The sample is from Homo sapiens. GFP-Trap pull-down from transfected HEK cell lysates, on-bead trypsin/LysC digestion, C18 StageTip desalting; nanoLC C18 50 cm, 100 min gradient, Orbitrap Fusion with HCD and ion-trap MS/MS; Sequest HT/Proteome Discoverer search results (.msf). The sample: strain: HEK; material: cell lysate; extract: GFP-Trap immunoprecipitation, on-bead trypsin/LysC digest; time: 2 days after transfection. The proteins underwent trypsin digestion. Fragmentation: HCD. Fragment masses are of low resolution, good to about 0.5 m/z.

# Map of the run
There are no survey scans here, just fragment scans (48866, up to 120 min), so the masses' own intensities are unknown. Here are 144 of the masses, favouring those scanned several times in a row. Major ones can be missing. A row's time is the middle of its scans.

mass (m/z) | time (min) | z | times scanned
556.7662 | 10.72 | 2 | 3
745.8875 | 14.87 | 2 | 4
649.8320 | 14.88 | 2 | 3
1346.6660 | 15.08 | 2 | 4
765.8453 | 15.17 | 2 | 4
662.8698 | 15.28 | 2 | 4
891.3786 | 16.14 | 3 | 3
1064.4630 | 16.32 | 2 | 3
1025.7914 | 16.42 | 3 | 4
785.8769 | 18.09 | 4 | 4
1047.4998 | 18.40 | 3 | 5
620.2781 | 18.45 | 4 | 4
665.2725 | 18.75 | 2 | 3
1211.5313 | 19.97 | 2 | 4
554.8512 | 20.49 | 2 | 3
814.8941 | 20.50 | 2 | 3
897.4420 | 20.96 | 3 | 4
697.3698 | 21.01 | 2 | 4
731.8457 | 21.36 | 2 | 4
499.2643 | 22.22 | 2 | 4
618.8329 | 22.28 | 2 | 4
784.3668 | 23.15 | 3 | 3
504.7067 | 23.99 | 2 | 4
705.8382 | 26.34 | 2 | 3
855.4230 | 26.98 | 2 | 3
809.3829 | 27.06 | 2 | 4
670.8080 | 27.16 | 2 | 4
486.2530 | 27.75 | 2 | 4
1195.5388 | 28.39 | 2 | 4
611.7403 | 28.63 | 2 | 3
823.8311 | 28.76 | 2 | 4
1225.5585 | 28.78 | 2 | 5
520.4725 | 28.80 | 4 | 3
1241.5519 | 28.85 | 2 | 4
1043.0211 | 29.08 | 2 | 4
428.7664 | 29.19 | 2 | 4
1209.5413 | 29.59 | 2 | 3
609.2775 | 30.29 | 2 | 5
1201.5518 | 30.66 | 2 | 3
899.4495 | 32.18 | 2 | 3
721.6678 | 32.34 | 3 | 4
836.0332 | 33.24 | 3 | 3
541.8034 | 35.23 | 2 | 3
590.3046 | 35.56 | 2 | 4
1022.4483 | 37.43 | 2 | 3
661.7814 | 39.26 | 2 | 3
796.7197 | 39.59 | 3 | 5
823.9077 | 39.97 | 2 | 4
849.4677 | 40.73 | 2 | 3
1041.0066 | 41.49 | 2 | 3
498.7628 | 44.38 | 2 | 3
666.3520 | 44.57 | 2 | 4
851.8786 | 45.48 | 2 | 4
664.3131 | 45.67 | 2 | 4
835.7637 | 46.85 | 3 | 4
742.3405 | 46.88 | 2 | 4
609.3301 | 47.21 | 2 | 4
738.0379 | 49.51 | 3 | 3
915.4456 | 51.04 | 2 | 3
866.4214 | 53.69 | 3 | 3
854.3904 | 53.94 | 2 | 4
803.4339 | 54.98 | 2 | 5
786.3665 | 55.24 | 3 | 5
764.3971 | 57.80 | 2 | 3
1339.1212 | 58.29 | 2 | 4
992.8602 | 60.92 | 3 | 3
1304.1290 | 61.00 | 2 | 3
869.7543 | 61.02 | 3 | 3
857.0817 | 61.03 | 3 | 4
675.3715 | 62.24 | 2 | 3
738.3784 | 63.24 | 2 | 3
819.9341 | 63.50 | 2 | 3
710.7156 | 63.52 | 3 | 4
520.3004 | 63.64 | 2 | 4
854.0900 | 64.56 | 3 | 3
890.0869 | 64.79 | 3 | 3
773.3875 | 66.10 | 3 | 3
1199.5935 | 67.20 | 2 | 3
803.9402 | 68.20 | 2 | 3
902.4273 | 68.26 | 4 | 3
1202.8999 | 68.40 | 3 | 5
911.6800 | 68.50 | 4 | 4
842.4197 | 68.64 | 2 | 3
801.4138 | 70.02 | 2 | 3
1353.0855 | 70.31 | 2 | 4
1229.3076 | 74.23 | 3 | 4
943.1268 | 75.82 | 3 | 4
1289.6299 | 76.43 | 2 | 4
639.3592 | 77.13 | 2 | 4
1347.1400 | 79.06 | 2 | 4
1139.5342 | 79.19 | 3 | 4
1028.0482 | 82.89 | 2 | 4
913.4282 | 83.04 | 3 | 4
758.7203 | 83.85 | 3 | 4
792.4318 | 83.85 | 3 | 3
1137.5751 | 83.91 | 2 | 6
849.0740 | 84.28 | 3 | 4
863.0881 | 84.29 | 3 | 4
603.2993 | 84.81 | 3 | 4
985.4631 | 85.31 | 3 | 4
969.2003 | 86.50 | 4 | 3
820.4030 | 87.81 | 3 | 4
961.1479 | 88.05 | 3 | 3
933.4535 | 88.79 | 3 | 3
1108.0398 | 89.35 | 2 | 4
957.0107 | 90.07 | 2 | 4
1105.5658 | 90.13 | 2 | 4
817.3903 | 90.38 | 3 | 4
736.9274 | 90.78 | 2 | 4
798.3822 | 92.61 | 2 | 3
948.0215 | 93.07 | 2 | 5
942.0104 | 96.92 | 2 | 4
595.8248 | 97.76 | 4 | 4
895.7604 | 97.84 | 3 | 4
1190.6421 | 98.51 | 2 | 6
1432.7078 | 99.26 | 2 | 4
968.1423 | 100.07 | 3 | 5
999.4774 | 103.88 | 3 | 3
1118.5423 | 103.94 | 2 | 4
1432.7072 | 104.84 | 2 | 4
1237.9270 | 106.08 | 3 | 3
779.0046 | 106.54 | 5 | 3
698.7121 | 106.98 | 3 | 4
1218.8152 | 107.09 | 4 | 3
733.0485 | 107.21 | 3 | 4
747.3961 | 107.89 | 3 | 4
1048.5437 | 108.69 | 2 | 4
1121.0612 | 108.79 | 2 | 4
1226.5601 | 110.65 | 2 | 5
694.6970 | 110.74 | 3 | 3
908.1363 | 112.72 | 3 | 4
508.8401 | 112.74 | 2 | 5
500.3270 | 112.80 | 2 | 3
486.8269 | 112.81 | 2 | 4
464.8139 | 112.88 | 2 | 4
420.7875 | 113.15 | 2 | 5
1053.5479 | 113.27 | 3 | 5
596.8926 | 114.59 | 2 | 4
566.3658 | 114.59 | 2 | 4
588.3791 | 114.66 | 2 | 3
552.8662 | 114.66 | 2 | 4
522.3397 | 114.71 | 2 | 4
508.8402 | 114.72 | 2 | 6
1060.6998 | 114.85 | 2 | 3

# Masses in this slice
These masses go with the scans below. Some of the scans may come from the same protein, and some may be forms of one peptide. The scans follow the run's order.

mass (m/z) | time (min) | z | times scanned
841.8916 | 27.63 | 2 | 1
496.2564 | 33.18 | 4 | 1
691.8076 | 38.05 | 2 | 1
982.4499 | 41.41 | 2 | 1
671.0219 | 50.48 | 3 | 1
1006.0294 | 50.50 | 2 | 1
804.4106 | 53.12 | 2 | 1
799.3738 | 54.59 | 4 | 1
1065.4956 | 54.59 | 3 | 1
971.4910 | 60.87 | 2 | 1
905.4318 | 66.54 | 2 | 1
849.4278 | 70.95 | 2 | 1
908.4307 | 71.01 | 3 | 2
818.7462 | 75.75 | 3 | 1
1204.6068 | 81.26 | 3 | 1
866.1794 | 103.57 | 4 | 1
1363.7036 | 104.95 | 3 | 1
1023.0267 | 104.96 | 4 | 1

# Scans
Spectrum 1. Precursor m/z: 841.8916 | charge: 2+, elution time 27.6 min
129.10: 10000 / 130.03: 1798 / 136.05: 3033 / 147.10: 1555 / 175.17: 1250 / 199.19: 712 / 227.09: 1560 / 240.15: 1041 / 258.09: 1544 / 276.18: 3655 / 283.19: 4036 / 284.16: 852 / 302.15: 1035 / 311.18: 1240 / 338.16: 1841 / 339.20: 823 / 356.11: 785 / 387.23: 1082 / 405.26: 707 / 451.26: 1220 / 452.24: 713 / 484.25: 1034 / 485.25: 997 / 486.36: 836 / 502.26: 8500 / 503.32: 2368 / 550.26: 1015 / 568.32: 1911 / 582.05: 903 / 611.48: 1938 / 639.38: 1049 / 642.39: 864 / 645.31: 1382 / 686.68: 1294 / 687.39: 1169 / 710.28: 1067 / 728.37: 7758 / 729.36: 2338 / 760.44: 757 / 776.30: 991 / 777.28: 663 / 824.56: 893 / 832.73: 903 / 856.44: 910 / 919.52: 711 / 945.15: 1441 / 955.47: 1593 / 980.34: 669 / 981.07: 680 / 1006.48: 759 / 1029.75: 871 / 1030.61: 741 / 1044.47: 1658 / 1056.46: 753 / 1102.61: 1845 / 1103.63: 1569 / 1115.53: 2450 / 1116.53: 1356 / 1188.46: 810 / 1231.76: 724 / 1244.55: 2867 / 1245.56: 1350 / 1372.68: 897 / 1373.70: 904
Leading candidate: YFKEACNVPEPEEK [90%]
Protein: Ras GTPase-activating-like protein IQGAP2 (IQGAP2, Q13576)
Ions assigned:
129.10: y1-H2O
502.26: y4
728.37: y6
283.19: a2
276.18: y2
1244.55: y11
1115.53: y10
503.32: y4 M+1
729.36: y6 M+1
568.32: b4
1044.47: y9
955.47: b8
147.10: y1
258.09: y2-H2O
1116.53: y10 M+1
1245.56: y11 M+1
311.18: b2
387.23: y3-H2O
710.28: y6-H2O
639.38: b5
484.25: y4-H2O
550.26: b4-H2O
856.44: b7
1373.70: y12 M+1
832.73: precursor-H2O++
1372.68: y12
760.44: y13++
405.26: y3

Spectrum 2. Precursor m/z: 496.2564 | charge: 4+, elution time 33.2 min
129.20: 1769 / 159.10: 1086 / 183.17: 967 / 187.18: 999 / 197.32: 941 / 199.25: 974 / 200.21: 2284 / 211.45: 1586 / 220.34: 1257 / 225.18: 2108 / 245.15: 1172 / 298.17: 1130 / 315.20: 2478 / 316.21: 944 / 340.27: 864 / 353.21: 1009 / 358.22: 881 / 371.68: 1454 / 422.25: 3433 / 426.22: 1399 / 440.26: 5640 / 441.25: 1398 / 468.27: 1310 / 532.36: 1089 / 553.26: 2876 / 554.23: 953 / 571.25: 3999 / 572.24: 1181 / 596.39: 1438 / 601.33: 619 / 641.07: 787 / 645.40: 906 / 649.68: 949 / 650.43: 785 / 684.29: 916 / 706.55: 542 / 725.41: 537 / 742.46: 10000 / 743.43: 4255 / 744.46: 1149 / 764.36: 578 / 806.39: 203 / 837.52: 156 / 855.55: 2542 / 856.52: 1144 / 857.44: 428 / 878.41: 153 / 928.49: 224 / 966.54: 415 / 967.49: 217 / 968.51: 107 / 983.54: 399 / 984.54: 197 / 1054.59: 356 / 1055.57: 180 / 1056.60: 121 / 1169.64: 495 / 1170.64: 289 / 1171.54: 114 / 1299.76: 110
Leading candidate: HSQSMIEDAQLPLEQKK [99%]
Protein: Ras GTPase-activating-like protein IQGAP2 (IQGAP2, Q13576)
Ions assigned:
742.46: y6
440.26: b4
743.43: y6 M+1
571.25: b5
422.25: b4-H2O
553.26: b5-H2O
855.55: y7
225.18: b2
371.68: y6++
441.25: b4 M+1
572.24: b5 M+1
856.52: y7 M+1
532.36: y4
353.21: b3
649.68: y11++
684.29: b6
645.40: y5
641.07: y11-H2O++
706.55: y12++
725.41: y6-NH3
1169.64: y10
966.54: y8-NH3
983.54: y8
1054.59: y9
1170.64: y10 M+1
928.49: b8
967.49: y8-NH3 M+1
806.39: y14-H2O++
984.54: y8 M+1
1055.57: y9 M+1

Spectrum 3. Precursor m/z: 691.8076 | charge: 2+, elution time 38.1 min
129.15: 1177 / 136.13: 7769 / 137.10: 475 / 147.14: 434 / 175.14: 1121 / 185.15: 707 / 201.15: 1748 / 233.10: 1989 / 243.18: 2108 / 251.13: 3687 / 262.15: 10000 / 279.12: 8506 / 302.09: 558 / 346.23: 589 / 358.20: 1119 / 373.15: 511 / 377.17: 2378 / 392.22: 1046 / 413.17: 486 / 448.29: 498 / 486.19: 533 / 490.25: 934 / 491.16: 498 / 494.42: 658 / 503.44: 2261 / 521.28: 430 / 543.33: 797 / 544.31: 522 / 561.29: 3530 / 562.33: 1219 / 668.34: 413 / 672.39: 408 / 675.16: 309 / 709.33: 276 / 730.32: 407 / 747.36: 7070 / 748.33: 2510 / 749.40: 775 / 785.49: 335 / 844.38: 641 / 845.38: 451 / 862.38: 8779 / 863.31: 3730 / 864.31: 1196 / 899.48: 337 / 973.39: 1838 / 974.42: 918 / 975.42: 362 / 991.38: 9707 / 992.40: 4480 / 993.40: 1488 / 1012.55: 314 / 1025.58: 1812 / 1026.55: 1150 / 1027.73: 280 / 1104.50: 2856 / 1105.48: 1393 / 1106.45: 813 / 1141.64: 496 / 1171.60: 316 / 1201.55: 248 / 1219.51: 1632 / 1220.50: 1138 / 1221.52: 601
Leading candidate: YDIEDGEAIDSR [99%]
Protein: Ras GTPase-activating-like protein IQGAP2 (IQGAP2, Q13576)
Ions assigned:
262.15: y2
991.38: y9
862.38: y8
279.12: b2
747.36: y7
992.40: y9 M+1
863.31: y8 M+1
251.13: a2
561.29: y5
1104.50: y10
748.33: y7 M+1
377.17: y3
973.39: y9-H2O
1219.51: y11
1105.48: y10 M+1
562.33: y5 M+1
1220.50: y11 M+1
175.14: y1
392.22: b3
490.25: y4
543.33: y5-H2O
844.38: y8-H2O
521.28: b4
672.39: y6-H2O
730.32: y7-NH3
675.16: b6-H2O
1201.55: y11-H2O

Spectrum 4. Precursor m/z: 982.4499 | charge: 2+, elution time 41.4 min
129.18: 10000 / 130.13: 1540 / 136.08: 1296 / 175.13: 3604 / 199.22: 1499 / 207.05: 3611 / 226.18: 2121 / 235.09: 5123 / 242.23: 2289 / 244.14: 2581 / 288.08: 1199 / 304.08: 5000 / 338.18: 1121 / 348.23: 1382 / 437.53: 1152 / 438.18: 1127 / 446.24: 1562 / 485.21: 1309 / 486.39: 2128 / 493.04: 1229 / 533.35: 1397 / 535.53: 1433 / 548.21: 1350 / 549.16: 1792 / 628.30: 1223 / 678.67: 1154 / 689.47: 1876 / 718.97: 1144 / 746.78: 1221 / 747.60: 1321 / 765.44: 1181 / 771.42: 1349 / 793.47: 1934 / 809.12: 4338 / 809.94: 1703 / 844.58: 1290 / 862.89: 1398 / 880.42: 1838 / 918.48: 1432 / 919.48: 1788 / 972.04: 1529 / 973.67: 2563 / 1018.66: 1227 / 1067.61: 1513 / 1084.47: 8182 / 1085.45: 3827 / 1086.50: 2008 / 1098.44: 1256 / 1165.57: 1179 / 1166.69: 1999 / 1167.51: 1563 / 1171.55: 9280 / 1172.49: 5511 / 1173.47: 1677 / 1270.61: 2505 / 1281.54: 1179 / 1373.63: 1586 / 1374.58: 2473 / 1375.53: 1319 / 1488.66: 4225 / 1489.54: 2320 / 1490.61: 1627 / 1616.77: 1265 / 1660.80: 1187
Leading candidate: AYIKDCVSPSEYTAACSR [90%]
Protein: Vacuolar protein sorting-associated protein 28 homolog (VPS28, Q9UK41)
Ions assigned:
1171.55: y11
1084.47: y10
1172.49: y11 M+1
235.09: b2
809.12: y15++
1488.66: y14
1085.45: y10 M+1
207.05: a2
175.13: y1
244.14: y2-H2O
973.67: precursor-H2O++
1270.61: y12
1489.54: y14 M+1
793.47: b7
880.42: b8
1373.63: y13
348.23: b3
771.42: y7
136.08: Imm-Y
1616.77: y15
765.44: a7
1165.57: a11

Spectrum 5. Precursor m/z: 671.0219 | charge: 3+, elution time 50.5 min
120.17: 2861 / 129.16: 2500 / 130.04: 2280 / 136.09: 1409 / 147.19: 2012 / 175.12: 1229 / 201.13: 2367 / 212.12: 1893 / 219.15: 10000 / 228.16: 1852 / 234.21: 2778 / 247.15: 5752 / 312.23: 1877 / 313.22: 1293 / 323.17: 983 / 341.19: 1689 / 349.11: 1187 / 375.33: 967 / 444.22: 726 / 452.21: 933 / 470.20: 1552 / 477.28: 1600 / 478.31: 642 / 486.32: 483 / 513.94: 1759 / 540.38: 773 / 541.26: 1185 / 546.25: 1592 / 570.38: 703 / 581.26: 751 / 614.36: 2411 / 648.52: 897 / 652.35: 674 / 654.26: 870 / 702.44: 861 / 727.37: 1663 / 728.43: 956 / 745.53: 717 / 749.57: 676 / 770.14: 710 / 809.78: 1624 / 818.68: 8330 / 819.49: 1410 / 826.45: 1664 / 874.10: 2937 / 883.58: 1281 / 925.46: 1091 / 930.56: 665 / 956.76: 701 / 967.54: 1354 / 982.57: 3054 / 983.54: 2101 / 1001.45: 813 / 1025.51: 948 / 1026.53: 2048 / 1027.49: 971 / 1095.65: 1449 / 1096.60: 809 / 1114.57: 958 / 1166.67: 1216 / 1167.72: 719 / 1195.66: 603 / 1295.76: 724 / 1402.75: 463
Leading candidate: VFEPNEEALGVVLHKDSK [99%]
Protein: Mitochondrial import inner membrane translocase subunit TIM44 (TIMM44, O43615)
Ions assigned:
219.15: a2
818.68: y15++
247.15: b2
982.57: y9
874.10: y16-H2O++
120.17: Imm-F
234.21: y2
129.16: y1-H2O
614.36: y5
983.54: y9 M+1
147.19: y1
513.94: y14+++
826.45: y7
727.37: y6
477.28: y4
546.25: y15+++
1095.65: y10
175.12: y3++
1166.67: y11
349.11: y3
925.46: y8
728.43: y6 M+1
648.52: y12++
1096.60: y10 M+1
1295.76: y12
1167.72: y11 M+1
770.14: y14++
570.38: b5-NH3
956.76: y17++
478.31: y4 M+1

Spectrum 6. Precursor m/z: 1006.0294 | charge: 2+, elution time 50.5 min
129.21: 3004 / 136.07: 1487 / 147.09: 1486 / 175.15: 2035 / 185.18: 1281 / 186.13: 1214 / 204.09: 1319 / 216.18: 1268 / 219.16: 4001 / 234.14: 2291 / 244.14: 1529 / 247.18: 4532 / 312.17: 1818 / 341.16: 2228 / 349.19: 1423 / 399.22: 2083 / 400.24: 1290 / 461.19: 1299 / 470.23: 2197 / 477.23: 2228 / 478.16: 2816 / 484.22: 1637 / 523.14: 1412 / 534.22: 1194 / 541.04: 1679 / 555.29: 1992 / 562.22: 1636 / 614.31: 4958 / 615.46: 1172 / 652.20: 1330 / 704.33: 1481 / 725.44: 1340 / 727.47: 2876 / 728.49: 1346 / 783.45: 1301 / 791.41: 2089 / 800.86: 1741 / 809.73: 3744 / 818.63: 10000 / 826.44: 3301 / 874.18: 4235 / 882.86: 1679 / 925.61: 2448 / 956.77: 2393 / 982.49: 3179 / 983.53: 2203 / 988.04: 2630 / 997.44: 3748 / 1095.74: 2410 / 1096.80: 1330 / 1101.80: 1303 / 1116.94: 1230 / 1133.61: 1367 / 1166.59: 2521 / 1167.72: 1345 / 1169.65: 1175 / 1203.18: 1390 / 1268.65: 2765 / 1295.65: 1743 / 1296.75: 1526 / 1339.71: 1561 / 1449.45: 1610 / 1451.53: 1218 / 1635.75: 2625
Same neutral mass as scan 5, in a different charge state and at about the same time. The peaks in common include that scan's y7, y8, y9, y10, y11, y12, y15++ and y17++.
Leading candidate: VFEPNEEALGVVLHKDSK [99%]
Protein: Mitochondrial import inner membrane translocase subunit TIM44 (TIMM44, O43615)
Ions assigned:
818.63: y15++
614.31: y5
247.18: b2
874.18: y16-H2O++
219.16: a2
997.44: precursor-H2O++
826.44: y7
982.49: y9
129.21: y1-H2O
727.47: y6
1635.75: y15
1166.59: y11
925.61: y8
1095.74: y10
956.77: y17++
234.14: y2
477.23: y4
983.53: y9 M+1
1295.65: y12
882.86: y16++
1296.75: y12 M+1
147.09: y1
349.19: y3
728.49: y6 M+1
1167.72: y11 M+1
1096.80: y10 M+1
216.18: y2-H2O
615.46: y5 M+1

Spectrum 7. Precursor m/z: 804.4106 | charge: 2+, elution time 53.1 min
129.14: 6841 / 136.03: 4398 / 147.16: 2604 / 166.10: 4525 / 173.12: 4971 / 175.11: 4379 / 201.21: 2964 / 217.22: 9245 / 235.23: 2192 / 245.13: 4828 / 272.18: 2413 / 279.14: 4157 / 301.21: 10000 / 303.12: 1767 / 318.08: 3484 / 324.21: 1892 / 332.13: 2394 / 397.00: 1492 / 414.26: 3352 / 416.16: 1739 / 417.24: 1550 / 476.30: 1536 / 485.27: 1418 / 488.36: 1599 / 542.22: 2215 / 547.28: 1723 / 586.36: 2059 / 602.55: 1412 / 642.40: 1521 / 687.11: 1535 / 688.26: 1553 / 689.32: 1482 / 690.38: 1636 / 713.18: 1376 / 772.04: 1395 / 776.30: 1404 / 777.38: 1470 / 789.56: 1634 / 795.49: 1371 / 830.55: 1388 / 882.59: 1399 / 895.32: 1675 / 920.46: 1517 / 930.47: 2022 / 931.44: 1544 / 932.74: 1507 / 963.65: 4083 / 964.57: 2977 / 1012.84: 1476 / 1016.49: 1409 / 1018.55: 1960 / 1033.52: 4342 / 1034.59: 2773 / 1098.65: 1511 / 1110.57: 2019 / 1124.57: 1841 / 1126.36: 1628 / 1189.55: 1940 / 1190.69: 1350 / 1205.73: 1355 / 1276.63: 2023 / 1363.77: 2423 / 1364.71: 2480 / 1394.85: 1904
Leading candidate: MLSSGVCTSTVQLPGK [90%]
Protein: Retinol dehydrogenase 11 (RDH11, Q8TC12)
Ions assigned:
301.21: y3
217.22: a2
129.14: y1-H2O
245.13: b2
1033.52: y10
414.26: y4
1034.59: y10 M+1
147.16: y1
1364.71: y14 M+1
1363.77: y14
332.13: b3
542.22: y5
1276.63: y13
930.47: y9
1189.55: y12
547.28: a6
931.44: y9 M+1
476.30: b5
1016.49: y10-NH3
795.49: precursor-H2O++
1190.69: y12 M+1

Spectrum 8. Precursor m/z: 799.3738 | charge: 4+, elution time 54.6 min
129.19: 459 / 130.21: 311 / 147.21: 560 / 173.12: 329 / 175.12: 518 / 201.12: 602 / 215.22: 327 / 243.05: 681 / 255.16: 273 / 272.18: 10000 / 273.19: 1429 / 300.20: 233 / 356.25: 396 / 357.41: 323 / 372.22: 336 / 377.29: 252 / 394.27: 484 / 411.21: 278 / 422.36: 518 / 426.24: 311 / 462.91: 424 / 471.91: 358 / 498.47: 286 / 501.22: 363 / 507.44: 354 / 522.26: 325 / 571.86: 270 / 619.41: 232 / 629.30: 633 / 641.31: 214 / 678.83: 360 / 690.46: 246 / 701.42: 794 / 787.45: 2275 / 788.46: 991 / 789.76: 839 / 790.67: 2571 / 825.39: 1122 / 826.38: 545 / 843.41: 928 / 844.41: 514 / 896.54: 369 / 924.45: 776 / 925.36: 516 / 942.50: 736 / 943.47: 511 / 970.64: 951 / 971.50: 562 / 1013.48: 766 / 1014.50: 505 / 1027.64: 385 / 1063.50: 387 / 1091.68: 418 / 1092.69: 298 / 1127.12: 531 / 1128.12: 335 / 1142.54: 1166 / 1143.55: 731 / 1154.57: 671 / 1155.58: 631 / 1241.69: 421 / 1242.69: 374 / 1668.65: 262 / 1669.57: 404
Leading candidate: AYHEQLTVAEITNACFEPANQM[+15.9949]VKCDPR [90%]
Protein: Tubulin alpha-1C chain (TUBA1C, Q9BQE3)
Ions assigned:
272.18: y2
1142.54: b10
825.39: b7-H2O
970.64: y17++
843.41: b7
924.45: b8-H2O
1013.48: b9
942.50: b8
1143.55: b10 M+1
629.30: b5
1127.12: y20++
175.12: y1
422.36: b7++
844.41: b7 M+1
943.47: b8 M+1
1014.50: b9 M+1
1091.68: y19++
896.54: b16++
501.22: b4
678.83: b12++
471.91: b8++
507.44: b9++
372.22: b3
255.16: y2-NH3
571.86: b10++

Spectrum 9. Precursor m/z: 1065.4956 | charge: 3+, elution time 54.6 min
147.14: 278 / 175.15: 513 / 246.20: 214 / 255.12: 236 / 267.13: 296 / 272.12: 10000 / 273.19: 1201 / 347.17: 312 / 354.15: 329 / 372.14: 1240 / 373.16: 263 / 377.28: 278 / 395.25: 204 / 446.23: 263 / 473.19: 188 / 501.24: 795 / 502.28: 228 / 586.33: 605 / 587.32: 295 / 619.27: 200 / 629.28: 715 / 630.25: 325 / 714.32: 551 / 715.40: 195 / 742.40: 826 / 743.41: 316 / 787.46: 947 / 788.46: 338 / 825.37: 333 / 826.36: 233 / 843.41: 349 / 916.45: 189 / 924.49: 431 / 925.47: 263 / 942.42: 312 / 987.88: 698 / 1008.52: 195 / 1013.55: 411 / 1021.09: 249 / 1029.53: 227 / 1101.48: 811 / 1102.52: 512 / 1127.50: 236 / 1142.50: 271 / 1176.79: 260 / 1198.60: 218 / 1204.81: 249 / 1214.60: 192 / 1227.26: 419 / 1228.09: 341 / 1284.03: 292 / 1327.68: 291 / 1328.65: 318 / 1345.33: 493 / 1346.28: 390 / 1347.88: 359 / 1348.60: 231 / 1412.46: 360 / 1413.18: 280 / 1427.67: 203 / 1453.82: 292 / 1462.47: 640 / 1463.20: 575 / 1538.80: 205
The same neutral mass as scan 8, at another charge and at about the same time. Shared peaks include that scan's b4, b5, b7, b8, b9, b10, y1 and y2.
Leading candidate: AYHEQLTVAEITNACFEPANQM[+15.9949]VKCDPR [90%]
Protein: Tubulin alpha-1C chain (TUBA1C, Q9BQE3)
Ions assigned:
272.12: y2
372.14: b3
742.40: b6
501.24: b4
629.28: b5
175.15: y1
924.49: b8-H2O
1227.26: y22++
1013.55: b9
1347.88: y24++
843.41: b7
825.37: b7-H2O
354.15: b3-H2O
630.25: b5 M+1
743.41: b6 M+1
942.42: b8
1142.50: b10
373.16: b3 M+1
1176.79: y21++
255.12: y2-NH3
502.28: b4 M+1

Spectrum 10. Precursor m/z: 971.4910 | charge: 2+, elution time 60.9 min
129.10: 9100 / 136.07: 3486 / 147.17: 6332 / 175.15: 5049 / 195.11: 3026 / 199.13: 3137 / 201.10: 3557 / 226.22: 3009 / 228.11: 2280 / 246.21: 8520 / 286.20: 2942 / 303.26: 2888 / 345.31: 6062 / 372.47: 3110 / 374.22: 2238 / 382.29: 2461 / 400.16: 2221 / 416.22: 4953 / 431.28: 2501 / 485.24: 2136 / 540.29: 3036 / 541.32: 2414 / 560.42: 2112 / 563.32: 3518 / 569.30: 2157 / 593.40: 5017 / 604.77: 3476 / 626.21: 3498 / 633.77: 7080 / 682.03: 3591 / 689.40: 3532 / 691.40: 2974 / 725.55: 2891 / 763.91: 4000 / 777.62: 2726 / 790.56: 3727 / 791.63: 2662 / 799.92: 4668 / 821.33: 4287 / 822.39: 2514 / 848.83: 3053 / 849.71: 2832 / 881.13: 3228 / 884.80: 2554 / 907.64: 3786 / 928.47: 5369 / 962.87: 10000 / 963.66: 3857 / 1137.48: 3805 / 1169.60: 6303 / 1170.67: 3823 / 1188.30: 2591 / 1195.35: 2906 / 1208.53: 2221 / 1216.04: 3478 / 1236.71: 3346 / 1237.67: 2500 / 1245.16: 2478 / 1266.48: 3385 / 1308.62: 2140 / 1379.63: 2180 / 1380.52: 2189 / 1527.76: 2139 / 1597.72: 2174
Leading candidate: EREKYDNMAELFAVVK [99%]
Protein: Vacuolar protein sorting-associated protein 28 homolog (VPS28, Q9UK41)
Ions assigned:
129.10: y1-H2O
246.21: y2
633.77: b10++
147.17: y1
345.31: y3
416.22: y4
821.33: b6
1137.48: b9
689.40: b5-NH3
563.32: y5
136.07: Imm-Y
1266.48: b10
1236.71: y11
691.40: y12-H2O++
286.20: b2
822.39: b6 M+1
1237.67: y11 M+1
228.11: y2-H2O
1380.52: b11 M+1
1379.63: b11
1597.72: b13
569.30: b9++
1527.76: y13

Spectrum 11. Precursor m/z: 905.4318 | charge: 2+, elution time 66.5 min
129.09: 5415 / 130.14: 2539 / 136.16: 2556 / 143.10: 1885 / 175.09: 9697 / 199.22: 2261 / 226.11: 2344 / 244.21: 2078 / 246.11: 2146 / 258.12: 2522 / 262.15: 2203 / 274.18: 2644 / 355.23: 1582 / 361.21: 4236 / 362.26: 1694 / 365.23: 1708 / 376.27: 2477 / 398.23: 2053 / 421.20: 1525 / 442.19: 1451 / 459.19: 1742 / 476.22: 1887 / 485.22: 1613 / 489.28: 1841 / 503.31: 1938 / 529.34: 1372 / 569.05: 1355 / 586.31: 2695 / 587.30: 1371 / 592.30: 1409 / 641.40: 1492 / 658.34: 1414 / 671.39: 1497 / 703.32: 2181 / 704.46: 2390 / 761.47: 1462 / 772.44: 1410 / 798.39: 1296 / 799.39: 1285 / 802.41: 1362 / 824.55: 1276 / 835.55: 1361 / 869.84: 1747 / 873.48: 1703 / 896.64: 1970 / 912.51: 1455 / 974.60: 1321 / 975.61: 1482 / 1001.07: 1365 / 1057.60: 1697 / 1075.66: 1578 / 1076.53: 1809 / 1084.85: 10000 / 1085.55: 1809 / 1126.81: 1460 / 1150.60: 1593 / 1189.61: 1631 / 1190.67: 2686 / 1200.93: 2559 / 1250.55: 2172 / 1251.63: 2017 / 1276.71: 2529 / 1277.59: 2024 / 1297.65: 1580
Leading candidate: AVCM[+15.9949]LSNTTAVAEAWAR [90%]
Protein: Tubulin alpha-1C chain (TUBA1C, Q9BQE3)
Ions assigned:
175.09: y1
274.18: b3
1276.71: y12
703.32: y6
246.11: y2 or a3
1277.59: y12 M+1
896.64: precursor-H2O++
503.31: y4
143.10: a2
873.48: y8
1189.61: y11
485.22: y4-H2O
1075.66: y10
421.20: b4
802.41: y7
974.60: y9

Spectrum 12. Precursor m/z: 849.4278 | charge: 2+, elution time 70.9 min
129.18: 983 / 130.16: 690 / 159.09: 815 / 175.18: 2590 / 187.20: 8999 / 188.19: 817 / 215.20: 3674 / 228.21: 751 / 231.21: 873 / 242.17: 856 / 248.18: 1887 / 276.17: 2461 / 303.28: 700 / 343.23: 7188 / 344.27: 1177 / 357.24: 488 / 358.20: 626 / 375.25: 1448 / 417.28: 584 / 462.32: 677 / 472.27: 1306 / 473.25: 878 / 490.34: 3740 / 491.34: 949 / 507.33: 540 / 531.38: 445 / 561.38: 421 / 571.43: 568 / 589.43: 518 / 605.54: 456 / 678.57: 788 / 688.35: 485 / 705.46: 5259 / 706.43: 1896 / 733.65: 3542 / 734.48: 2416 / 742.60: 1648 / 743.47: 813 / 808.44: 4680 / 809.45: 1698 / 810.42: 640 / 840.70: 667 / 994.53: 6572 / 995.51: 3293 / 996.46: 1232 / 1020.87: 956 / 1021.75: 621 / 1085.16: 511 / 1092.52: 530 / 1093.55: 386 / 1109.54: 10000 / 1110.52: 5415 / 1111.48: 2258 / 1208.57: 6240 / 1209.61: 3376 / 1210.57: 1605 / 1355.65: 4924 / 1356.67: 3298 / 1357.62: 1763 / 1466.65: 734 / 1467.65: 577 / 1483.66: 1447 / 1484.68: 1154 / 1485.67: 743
Leading candidate: TIQFVDWCPTGFKVG [90%]
Protein: Tubulin alpha-1C chain (TUBA1C, Q9BQE3) (or a close relative)
Ions assigned:
1109.54: y10
187.20: a2
343.23: b3
994.53: y9
1208.57: y11
1110.52: y10 M+1
705.46: y7
1355.65: y12
808.44: y8
490.34: b4
215.20: b2
1209.61: y11 M+1
1356.67: y12 M+1
995.51: y9 M+1
175.18: y2
706.43: y7 M+1
809.45: y8 M+1
742.60: y13++
1483.66: y13
472.27: b4-H2O
1484.68: y13 M+1
491.34: b4 M+1
159.09: Imm-W
678.57: y12++
1466.65: y13-NH3
303.28: y3
462.32: a4
840.70: precursor-H2O++
1467.65: y13-NH3 M+1
571.43: b5-H2O
507.33: y5
1092.52: y10-NH3
589.43: b5
688.35: y7-NH3
561.38: a5
1093.55: y10-NH3 M+1

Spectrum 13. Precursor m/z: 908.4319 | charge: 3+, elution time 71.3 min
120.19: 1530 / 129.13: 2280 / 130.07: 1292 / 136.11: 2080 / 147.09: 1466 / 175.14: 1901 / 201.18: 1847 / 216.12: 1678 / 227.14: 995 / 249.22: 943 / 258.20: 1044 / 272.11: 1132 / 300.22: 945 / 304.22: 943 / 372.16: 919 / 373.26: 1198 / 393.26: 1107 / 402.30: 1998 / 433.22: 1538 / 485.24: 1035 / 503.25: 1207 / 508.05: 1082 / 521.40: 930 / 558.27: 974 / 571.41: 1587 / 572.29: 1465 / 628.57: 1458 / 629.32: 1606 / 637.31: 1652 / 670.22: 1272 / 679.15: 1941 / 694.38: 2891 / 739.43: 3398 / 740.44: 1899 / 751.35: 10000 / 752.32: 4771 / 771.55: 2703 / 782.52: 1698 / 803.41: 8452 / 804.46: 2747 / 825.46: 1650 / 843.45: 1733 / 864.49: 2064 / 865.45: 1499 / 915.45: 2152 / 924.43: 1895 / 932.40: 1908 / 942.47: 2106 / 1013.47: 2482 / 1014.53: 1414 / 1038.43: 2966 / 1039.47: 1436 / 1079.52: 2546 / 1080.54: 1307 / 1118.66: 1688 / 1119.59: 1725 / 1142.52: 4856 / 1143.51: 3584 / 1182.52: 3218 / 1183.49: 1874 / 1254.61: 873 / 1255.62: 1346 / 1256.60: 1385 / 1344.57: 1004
Relative to scan 9, the neutral mass is about 471.19 Da lighter. Shared peaks include that scan's b3, b5, b7, b8, b9 and b10.
Leading candidate: AYHEQLTVAEITNACFEPANQM[+15.9949]VK [90%]
Protein: Tubulin alpha-1C chain (TUBA1C, Q9BQE3)
Ions assigned:
803.41: y7
1142.52: b10
1143.51: b10 M+1
1182.52: y10
804.46: y7 M+1
771.55: b14++
1079.52: y9
1013.47: b9
129.13: y1-H2O
915.45: y8-NH3
942.47: b8
136.11: Imm-Y
402.30: y7++
679.15: b12++
932.40: y8
924.43: b8-H2O
1183.49: y10 M+1
843.45: b7
782.52: y14-H2O++
825.46: b7-H2O
629.32: b5
120.19: Imm-F
147.09: y1
628.57: b11++
1014.53: b9 M+1
1255.62: b11
1080.54: y9 M+1
503.25: y4-H2O
393.26: y3
521.40: y4
372.16: b3

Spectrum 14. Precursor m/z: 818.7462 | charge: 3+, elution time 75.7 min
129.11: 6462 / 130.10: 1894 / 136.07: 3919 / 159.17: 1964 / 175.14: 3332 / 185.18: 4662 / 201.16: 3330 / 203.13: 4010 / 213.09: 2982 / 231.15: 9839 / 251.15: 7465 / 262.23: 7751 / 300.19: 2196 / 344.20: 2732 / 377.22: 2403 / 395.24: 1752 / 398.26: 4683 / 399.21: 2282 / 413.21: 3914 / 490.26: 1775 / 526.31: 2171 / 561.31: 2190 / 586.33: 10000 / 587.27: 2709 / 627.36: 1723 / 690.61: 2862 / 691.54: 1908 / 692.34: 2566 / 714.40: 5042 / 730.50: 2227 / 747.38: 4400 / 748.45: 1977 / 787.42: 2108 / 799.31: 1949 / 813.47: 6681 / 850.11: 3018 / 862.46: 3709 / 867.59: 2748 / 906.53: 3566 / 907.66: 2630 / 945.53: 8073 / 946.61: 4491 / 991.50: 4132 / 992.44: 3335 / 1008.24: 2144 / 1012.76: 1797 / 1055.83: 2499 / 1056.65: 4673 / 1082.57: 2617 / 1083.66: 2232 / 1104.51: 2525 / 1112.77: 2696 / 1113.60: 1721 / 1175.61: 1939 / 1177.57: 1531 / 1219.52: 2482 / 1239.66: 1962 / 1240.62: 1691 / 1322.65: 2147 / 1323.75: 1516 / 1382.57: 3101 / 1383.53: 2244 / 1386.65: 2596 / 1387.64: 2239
Relative to scan 3, this peptide measures about 1071.62 Da heavier. The peaks in common include scan 3's y3, y4, y5, y7, y8, y9, y10 and y11.
Leading candidate: TEISLVLTSKYDIEDGEAIDSR [99%]
Protein: Ras GTPase-activating-like protein IQGAP2 (IQGAP2, Q13576)
Ions assigned:
231.15: b2
262.23: y2
747.38: y7
991.50: y9
203.13: a2
136.07: Imm-Y
413.21: b4-H2O
862.46: y8
906.53: y16++
992.44: y9 M+1
175.14: y1
1382.57: y12
850.11: y15++
213.09: b2-H2O
344.20: b3
1112.77: y20++
1104.51: y10
1219.52: y11
377.22: y3
1383.53: y12 M+1
561.31: y5
526.31: b5-H2O
748.45: y7 M+1
799.31: y14++
1012.76: y18++
490.26: y4
1177.57: y21++

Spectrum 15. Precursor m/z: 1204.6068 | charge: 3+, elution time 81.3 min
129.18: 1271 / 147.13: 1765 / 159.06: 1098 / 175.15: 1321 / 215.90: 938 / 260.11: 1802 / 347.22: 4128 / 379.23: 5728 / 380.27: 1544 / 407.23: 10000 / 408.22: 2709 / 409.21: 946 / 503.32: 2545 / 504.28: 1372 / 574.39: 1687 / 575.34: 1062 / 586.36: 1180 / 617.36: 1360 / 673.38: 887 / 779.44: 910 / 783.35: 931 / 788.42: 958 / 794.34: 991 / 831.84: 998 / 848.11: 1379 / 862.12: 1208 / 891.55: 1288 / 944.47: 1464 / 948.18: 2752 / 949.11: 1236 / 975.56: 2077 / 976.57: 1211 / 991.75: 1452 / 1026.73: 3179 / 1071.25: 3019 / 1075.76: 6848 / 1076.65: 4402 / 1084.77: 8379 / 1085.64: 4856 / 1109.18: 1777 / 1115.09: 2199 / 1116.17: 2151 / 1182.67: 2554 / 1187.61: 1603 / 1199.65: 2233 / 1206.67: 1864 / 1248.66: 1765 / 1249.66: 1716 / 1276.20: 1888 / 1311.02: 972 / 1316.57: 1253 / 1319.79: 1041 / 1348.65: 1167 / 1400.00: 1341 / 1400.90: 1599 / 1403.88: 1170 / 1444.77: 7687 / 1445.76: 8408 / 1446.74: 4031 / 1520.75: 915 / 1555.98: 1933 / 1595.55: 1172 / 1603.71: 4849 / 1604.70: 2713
Leading candidate: LGVHPLSCHGWVLGEHGDSSVPVWSGMNVAGVSLK [90%]
Protein: L-lactate dehydrogenase A chain (LDHA, P00338)
Ions assigned:
407.23: b4
1445.76: y28-H2O++
1084.77: b21++
1444.77: y14
1075.76: b21-H2O++
379.23: a4
1603.71: y31++
347.22: y3
948.18: b18++
408.22: b4 M+1
1182.67: b23++
503.32: y5
1115.09: y32+++
975.56: y10
260.11: y2
147.13: y1
1248.66: y12
1249.66: y12 M+1
574.39: y6
1187.61: b11
944.47: b9
991.75: b19++
617.36: b6
129.18: y1-H2O
976.57: y10 M+1
862.12: b16++
159.06: Imm-W
779.44: a8
673.38: y7

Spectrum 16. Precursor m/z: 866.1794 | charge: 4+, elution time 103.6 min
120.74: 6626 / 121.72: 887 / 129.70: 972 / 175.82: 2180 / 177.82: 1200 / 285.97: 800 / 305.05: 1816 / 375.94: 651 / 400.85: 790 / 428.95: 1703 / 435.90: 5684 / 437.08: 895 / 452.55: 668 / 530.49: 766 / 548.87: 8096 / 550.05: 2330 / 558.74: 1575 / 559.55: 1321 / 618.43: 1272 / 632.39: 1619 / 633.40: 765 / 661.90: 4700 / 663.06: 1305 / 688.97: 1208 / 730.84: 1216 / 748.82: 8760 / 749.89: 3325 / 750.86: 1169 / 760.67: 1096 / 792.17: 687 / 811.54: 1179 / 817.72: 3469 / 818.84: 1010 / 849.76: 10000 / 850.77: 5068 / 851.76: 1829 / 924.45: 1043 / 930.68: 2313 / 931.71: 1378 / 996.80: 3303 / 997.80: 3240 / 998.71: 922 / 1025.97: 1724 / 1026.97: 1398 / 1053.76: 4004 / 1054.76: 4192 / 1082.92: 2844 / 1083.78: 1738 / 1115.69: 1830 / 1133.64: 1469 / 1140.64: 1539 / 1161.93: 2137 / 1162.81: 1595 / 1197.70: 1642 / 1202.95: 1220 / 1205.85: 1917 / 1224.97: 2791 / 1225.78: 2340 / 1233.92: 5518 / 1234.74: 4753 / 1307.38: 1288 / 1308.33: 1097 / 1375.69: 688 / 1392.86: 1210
Leading candidate: KLADQCTGLQGFLVFHSFGGGTGSGFTSLLMER [90%]
Protein: Tubulin alpha-1C chain (TUBA1C, Q9BQE3) (or a close relative)
Ions assigned:
849.76: y7
748.82: y6
1233.92: b25++
850.77: y7 M+1
1053.76: y9
817.72: b8
749.89: y6 M+1
996.80: y8
1082.92: b21++
1224.97: b25-H2O++
930.68: b9
1161.93: b23++
1115.69: b11
1025.97: b19++
1197.70: y11
558.74: b11++
1140.64: y10
931.71: b9 M+1
1307.38: b26++
1202.95: y23++
811.54: b15++
760.67: b7
818.84: b8 M+1
530.49: y4-H2O
1375.69: b13

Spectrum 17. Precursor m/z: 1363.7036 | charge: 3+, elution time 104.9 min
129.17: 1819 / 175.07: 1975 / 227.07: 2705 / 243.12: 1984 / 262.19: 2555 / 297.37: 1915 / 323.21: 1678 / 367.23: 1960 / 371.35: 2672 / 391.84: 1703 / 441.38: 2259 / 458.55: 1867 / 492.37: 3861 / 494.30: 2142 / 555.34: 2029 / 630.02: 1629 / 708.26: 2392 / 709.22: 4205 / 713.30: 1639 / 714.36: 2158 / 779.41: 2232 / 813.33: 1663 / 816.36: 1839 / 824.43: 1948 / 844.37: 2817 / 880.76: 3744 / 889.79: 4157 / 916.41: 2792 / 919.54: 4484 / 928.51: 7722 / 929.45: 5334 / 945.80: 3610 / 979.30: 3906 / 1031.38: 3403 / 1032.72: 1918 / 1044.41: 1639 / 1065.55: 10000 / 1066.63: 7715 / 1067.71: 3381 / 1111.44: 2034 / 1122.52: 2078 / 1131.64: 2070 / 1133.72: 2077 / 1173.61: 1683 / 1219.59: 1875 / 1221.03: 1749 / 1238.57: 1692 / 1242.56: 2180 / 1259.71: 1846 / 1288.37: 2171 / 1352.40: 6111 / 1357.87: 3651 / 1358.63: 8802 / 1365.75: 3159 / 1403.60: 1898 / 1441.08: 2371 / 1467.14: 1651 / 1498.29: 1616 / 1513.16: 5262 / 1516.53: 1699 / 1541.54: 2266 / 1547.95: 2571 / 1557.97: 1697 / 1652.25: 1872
Leading candidate: LIIDVIRNQPGNTLTEILETPATAQQEVDHATDMVSR [99%]
Protein: Ras GTPase-activating-like protein IQGAP2 (IQGAP2, Q13576)
Ions assigned:
1065.55: b9
928.51: y17++
1066.63: b9 M+1
1513.16: y28++
919.54: y25+++ or b8-H2O
889.79: b16++
979.30: y18++
492.37: y4
1357.87: precursor-H2O+++
945.80: b17++
1031.38: y9
844.37: y15++
916.41: y8
227.07: b2
1547.95: b14
262.19: y2
708.26: y6
779.41: y7
1242.56: y11-NH3
175.07: y1
1219.59: b11
1259.71: y11
1221.03: y22++

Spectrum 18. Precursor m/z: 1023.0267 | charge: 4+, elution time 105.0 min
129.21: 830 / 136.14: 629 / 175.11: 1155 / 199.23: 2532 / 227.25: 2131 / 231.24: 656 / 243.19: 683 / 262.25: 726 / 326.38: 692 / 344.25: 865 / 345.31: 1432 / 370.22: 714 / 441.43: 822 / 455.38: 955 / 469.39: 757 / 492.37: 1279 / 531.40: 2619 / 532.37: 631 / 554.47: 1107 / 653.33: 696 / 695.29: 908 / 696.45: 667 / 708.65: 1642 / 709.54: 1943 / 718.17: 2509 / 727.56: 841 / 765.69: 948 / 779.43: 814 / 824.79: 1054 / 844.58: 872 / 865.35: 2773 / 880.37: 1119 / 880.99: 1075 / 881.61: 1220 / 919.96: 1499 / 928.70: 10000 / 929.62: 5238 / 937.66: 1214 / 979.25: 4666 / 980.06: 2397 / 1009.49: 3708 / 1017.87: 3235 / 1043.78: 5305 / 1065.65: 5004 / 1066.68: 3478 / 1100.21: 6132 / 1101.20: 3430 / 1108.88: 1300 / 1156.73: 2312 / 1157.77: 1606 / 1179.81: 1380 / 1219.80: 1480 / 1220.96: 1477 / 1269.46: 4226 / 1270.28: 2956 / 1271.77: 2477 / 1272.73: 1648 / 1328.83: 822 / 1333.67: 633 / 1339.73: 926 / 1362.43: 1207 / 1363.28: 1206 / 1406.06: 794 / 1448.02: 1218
The same neutral mass as scan 17, in a different charge state and at about the same time. Recurring here: scan 17's b11, y1, y2, y4, y7, y15++, y17++ and y18++.
Leading candidate: LIIDVIRNQPGNTLTEILETPATAQQEVDHATDMVSR [99%]
Protein: Ras GTPase-activating-like protein IQGAP2 (IQGAP2, Q13576)
Ions assigned:
928.70: y17++
1100.21: y20++
1043.78: y19++
1065.65: b9
979.25: y18++
1066.68: b9 M+1
199.23: a2
718.17: b13++
1271.77: y23++
1156.73: y21++
227.25: b2
1219.80: b11
1108.88: b20-H2O++
492.37: y4
937.66: b8
175.11: y1
554.47: b5
455.38: b4
844.58: y15++
344.25: y3-NH3
779.43: y7
469.39: b8++
262.25: y2
653.33: y18+++
1333.67: b12

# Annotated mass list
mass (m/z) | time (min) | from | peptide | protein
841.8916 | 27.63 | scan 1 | YFKEACNVPEPEEK | IQGAP2
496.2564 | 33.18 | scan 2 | HSQSMIEDAQLPLEQKK | IQGAP2
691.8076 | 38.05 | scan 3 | YDIEDGEAIDSR | IQGAP2
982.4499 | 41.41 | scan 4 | AYIKDCVSPSEYTAACSR | VPS28
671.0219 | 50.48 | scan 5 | VFEPNEEALGVVLHKDSK | TIMM44
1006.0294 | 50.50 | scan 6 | VFEPNEEALGVVLHKDSK | TIMM44
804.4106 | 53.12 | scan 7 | MLSSGVCTSTVQLPGK | RDH11
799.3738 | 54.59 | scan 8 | AYHEQLTVAEITNACFEPANQM[+15.9949]VKCDPR | TUBA1C
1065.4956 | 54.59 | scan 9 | AYHEQLTVAEITNACFEPANQM[+15.9949]VKCDPR | TUBA1C
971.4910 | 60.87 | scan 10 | EREKYDNMAELFAVVK | VPS28
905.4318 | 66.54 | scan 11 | AVCM[+15.9949]LSNTTAVAEAWAR | TUBA1C
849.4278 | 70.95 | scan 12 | TIQFVDWCPTGFKVG | TUBA1C (or a close relative)
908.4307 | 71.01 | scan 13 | AYHEQLTVAEITNACFEPANQM[+15.9949]VK | TUBA1C
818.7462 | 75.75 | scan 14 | TEISLVLTSKYDIEDGEAIDSR | IQGAP2
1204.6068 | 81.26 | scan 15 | LGVHPLSCHGWVLGEHGDSSVPVWSGMNVAGVSLK | LDHA
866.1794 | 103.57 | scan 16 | KLADQCTGLQGFLVFHSFGGGTGSGFTSLLMER | TUBA1C (or a close relative)
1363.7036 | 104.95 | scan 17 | LIIDVIRNQPGNTLTEILETPATAQQEVDHATDMVSR | IQGAP2
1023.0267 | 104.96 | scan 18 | LIIDVIRNQPGNTLTEILETPATAQQEVDHATDMVSR | IQGAP2

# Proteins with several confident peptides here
- Scans 1, 2, 3, 14, 17 and 18: 5 peptides of Ras GTPase-activating-like protein IQGAP2 (IQGAP2, Q13576). These scans cover residues 1178-1191, 1276-1297, 1306-1342 and 1355-1371 of its 1575 residues.
- Scans 4 and 10: 2 peptides of Vacuolar protein sorting-associated protein 28 homolog (VPS28, Q9UK41). These scans cover residues 32-47 and 55-72 of its 221 residues.
- Scans 8, 9, 11, 12, 13 and 16: 5 peptides of Tubulin alpha-1C chain (TUBA1C, Q9BQE3). These scans cover residues 124-156, 281-308, 340-354 and 374-390 of its 449 residues. 2 of the peptides could also come from a close relative.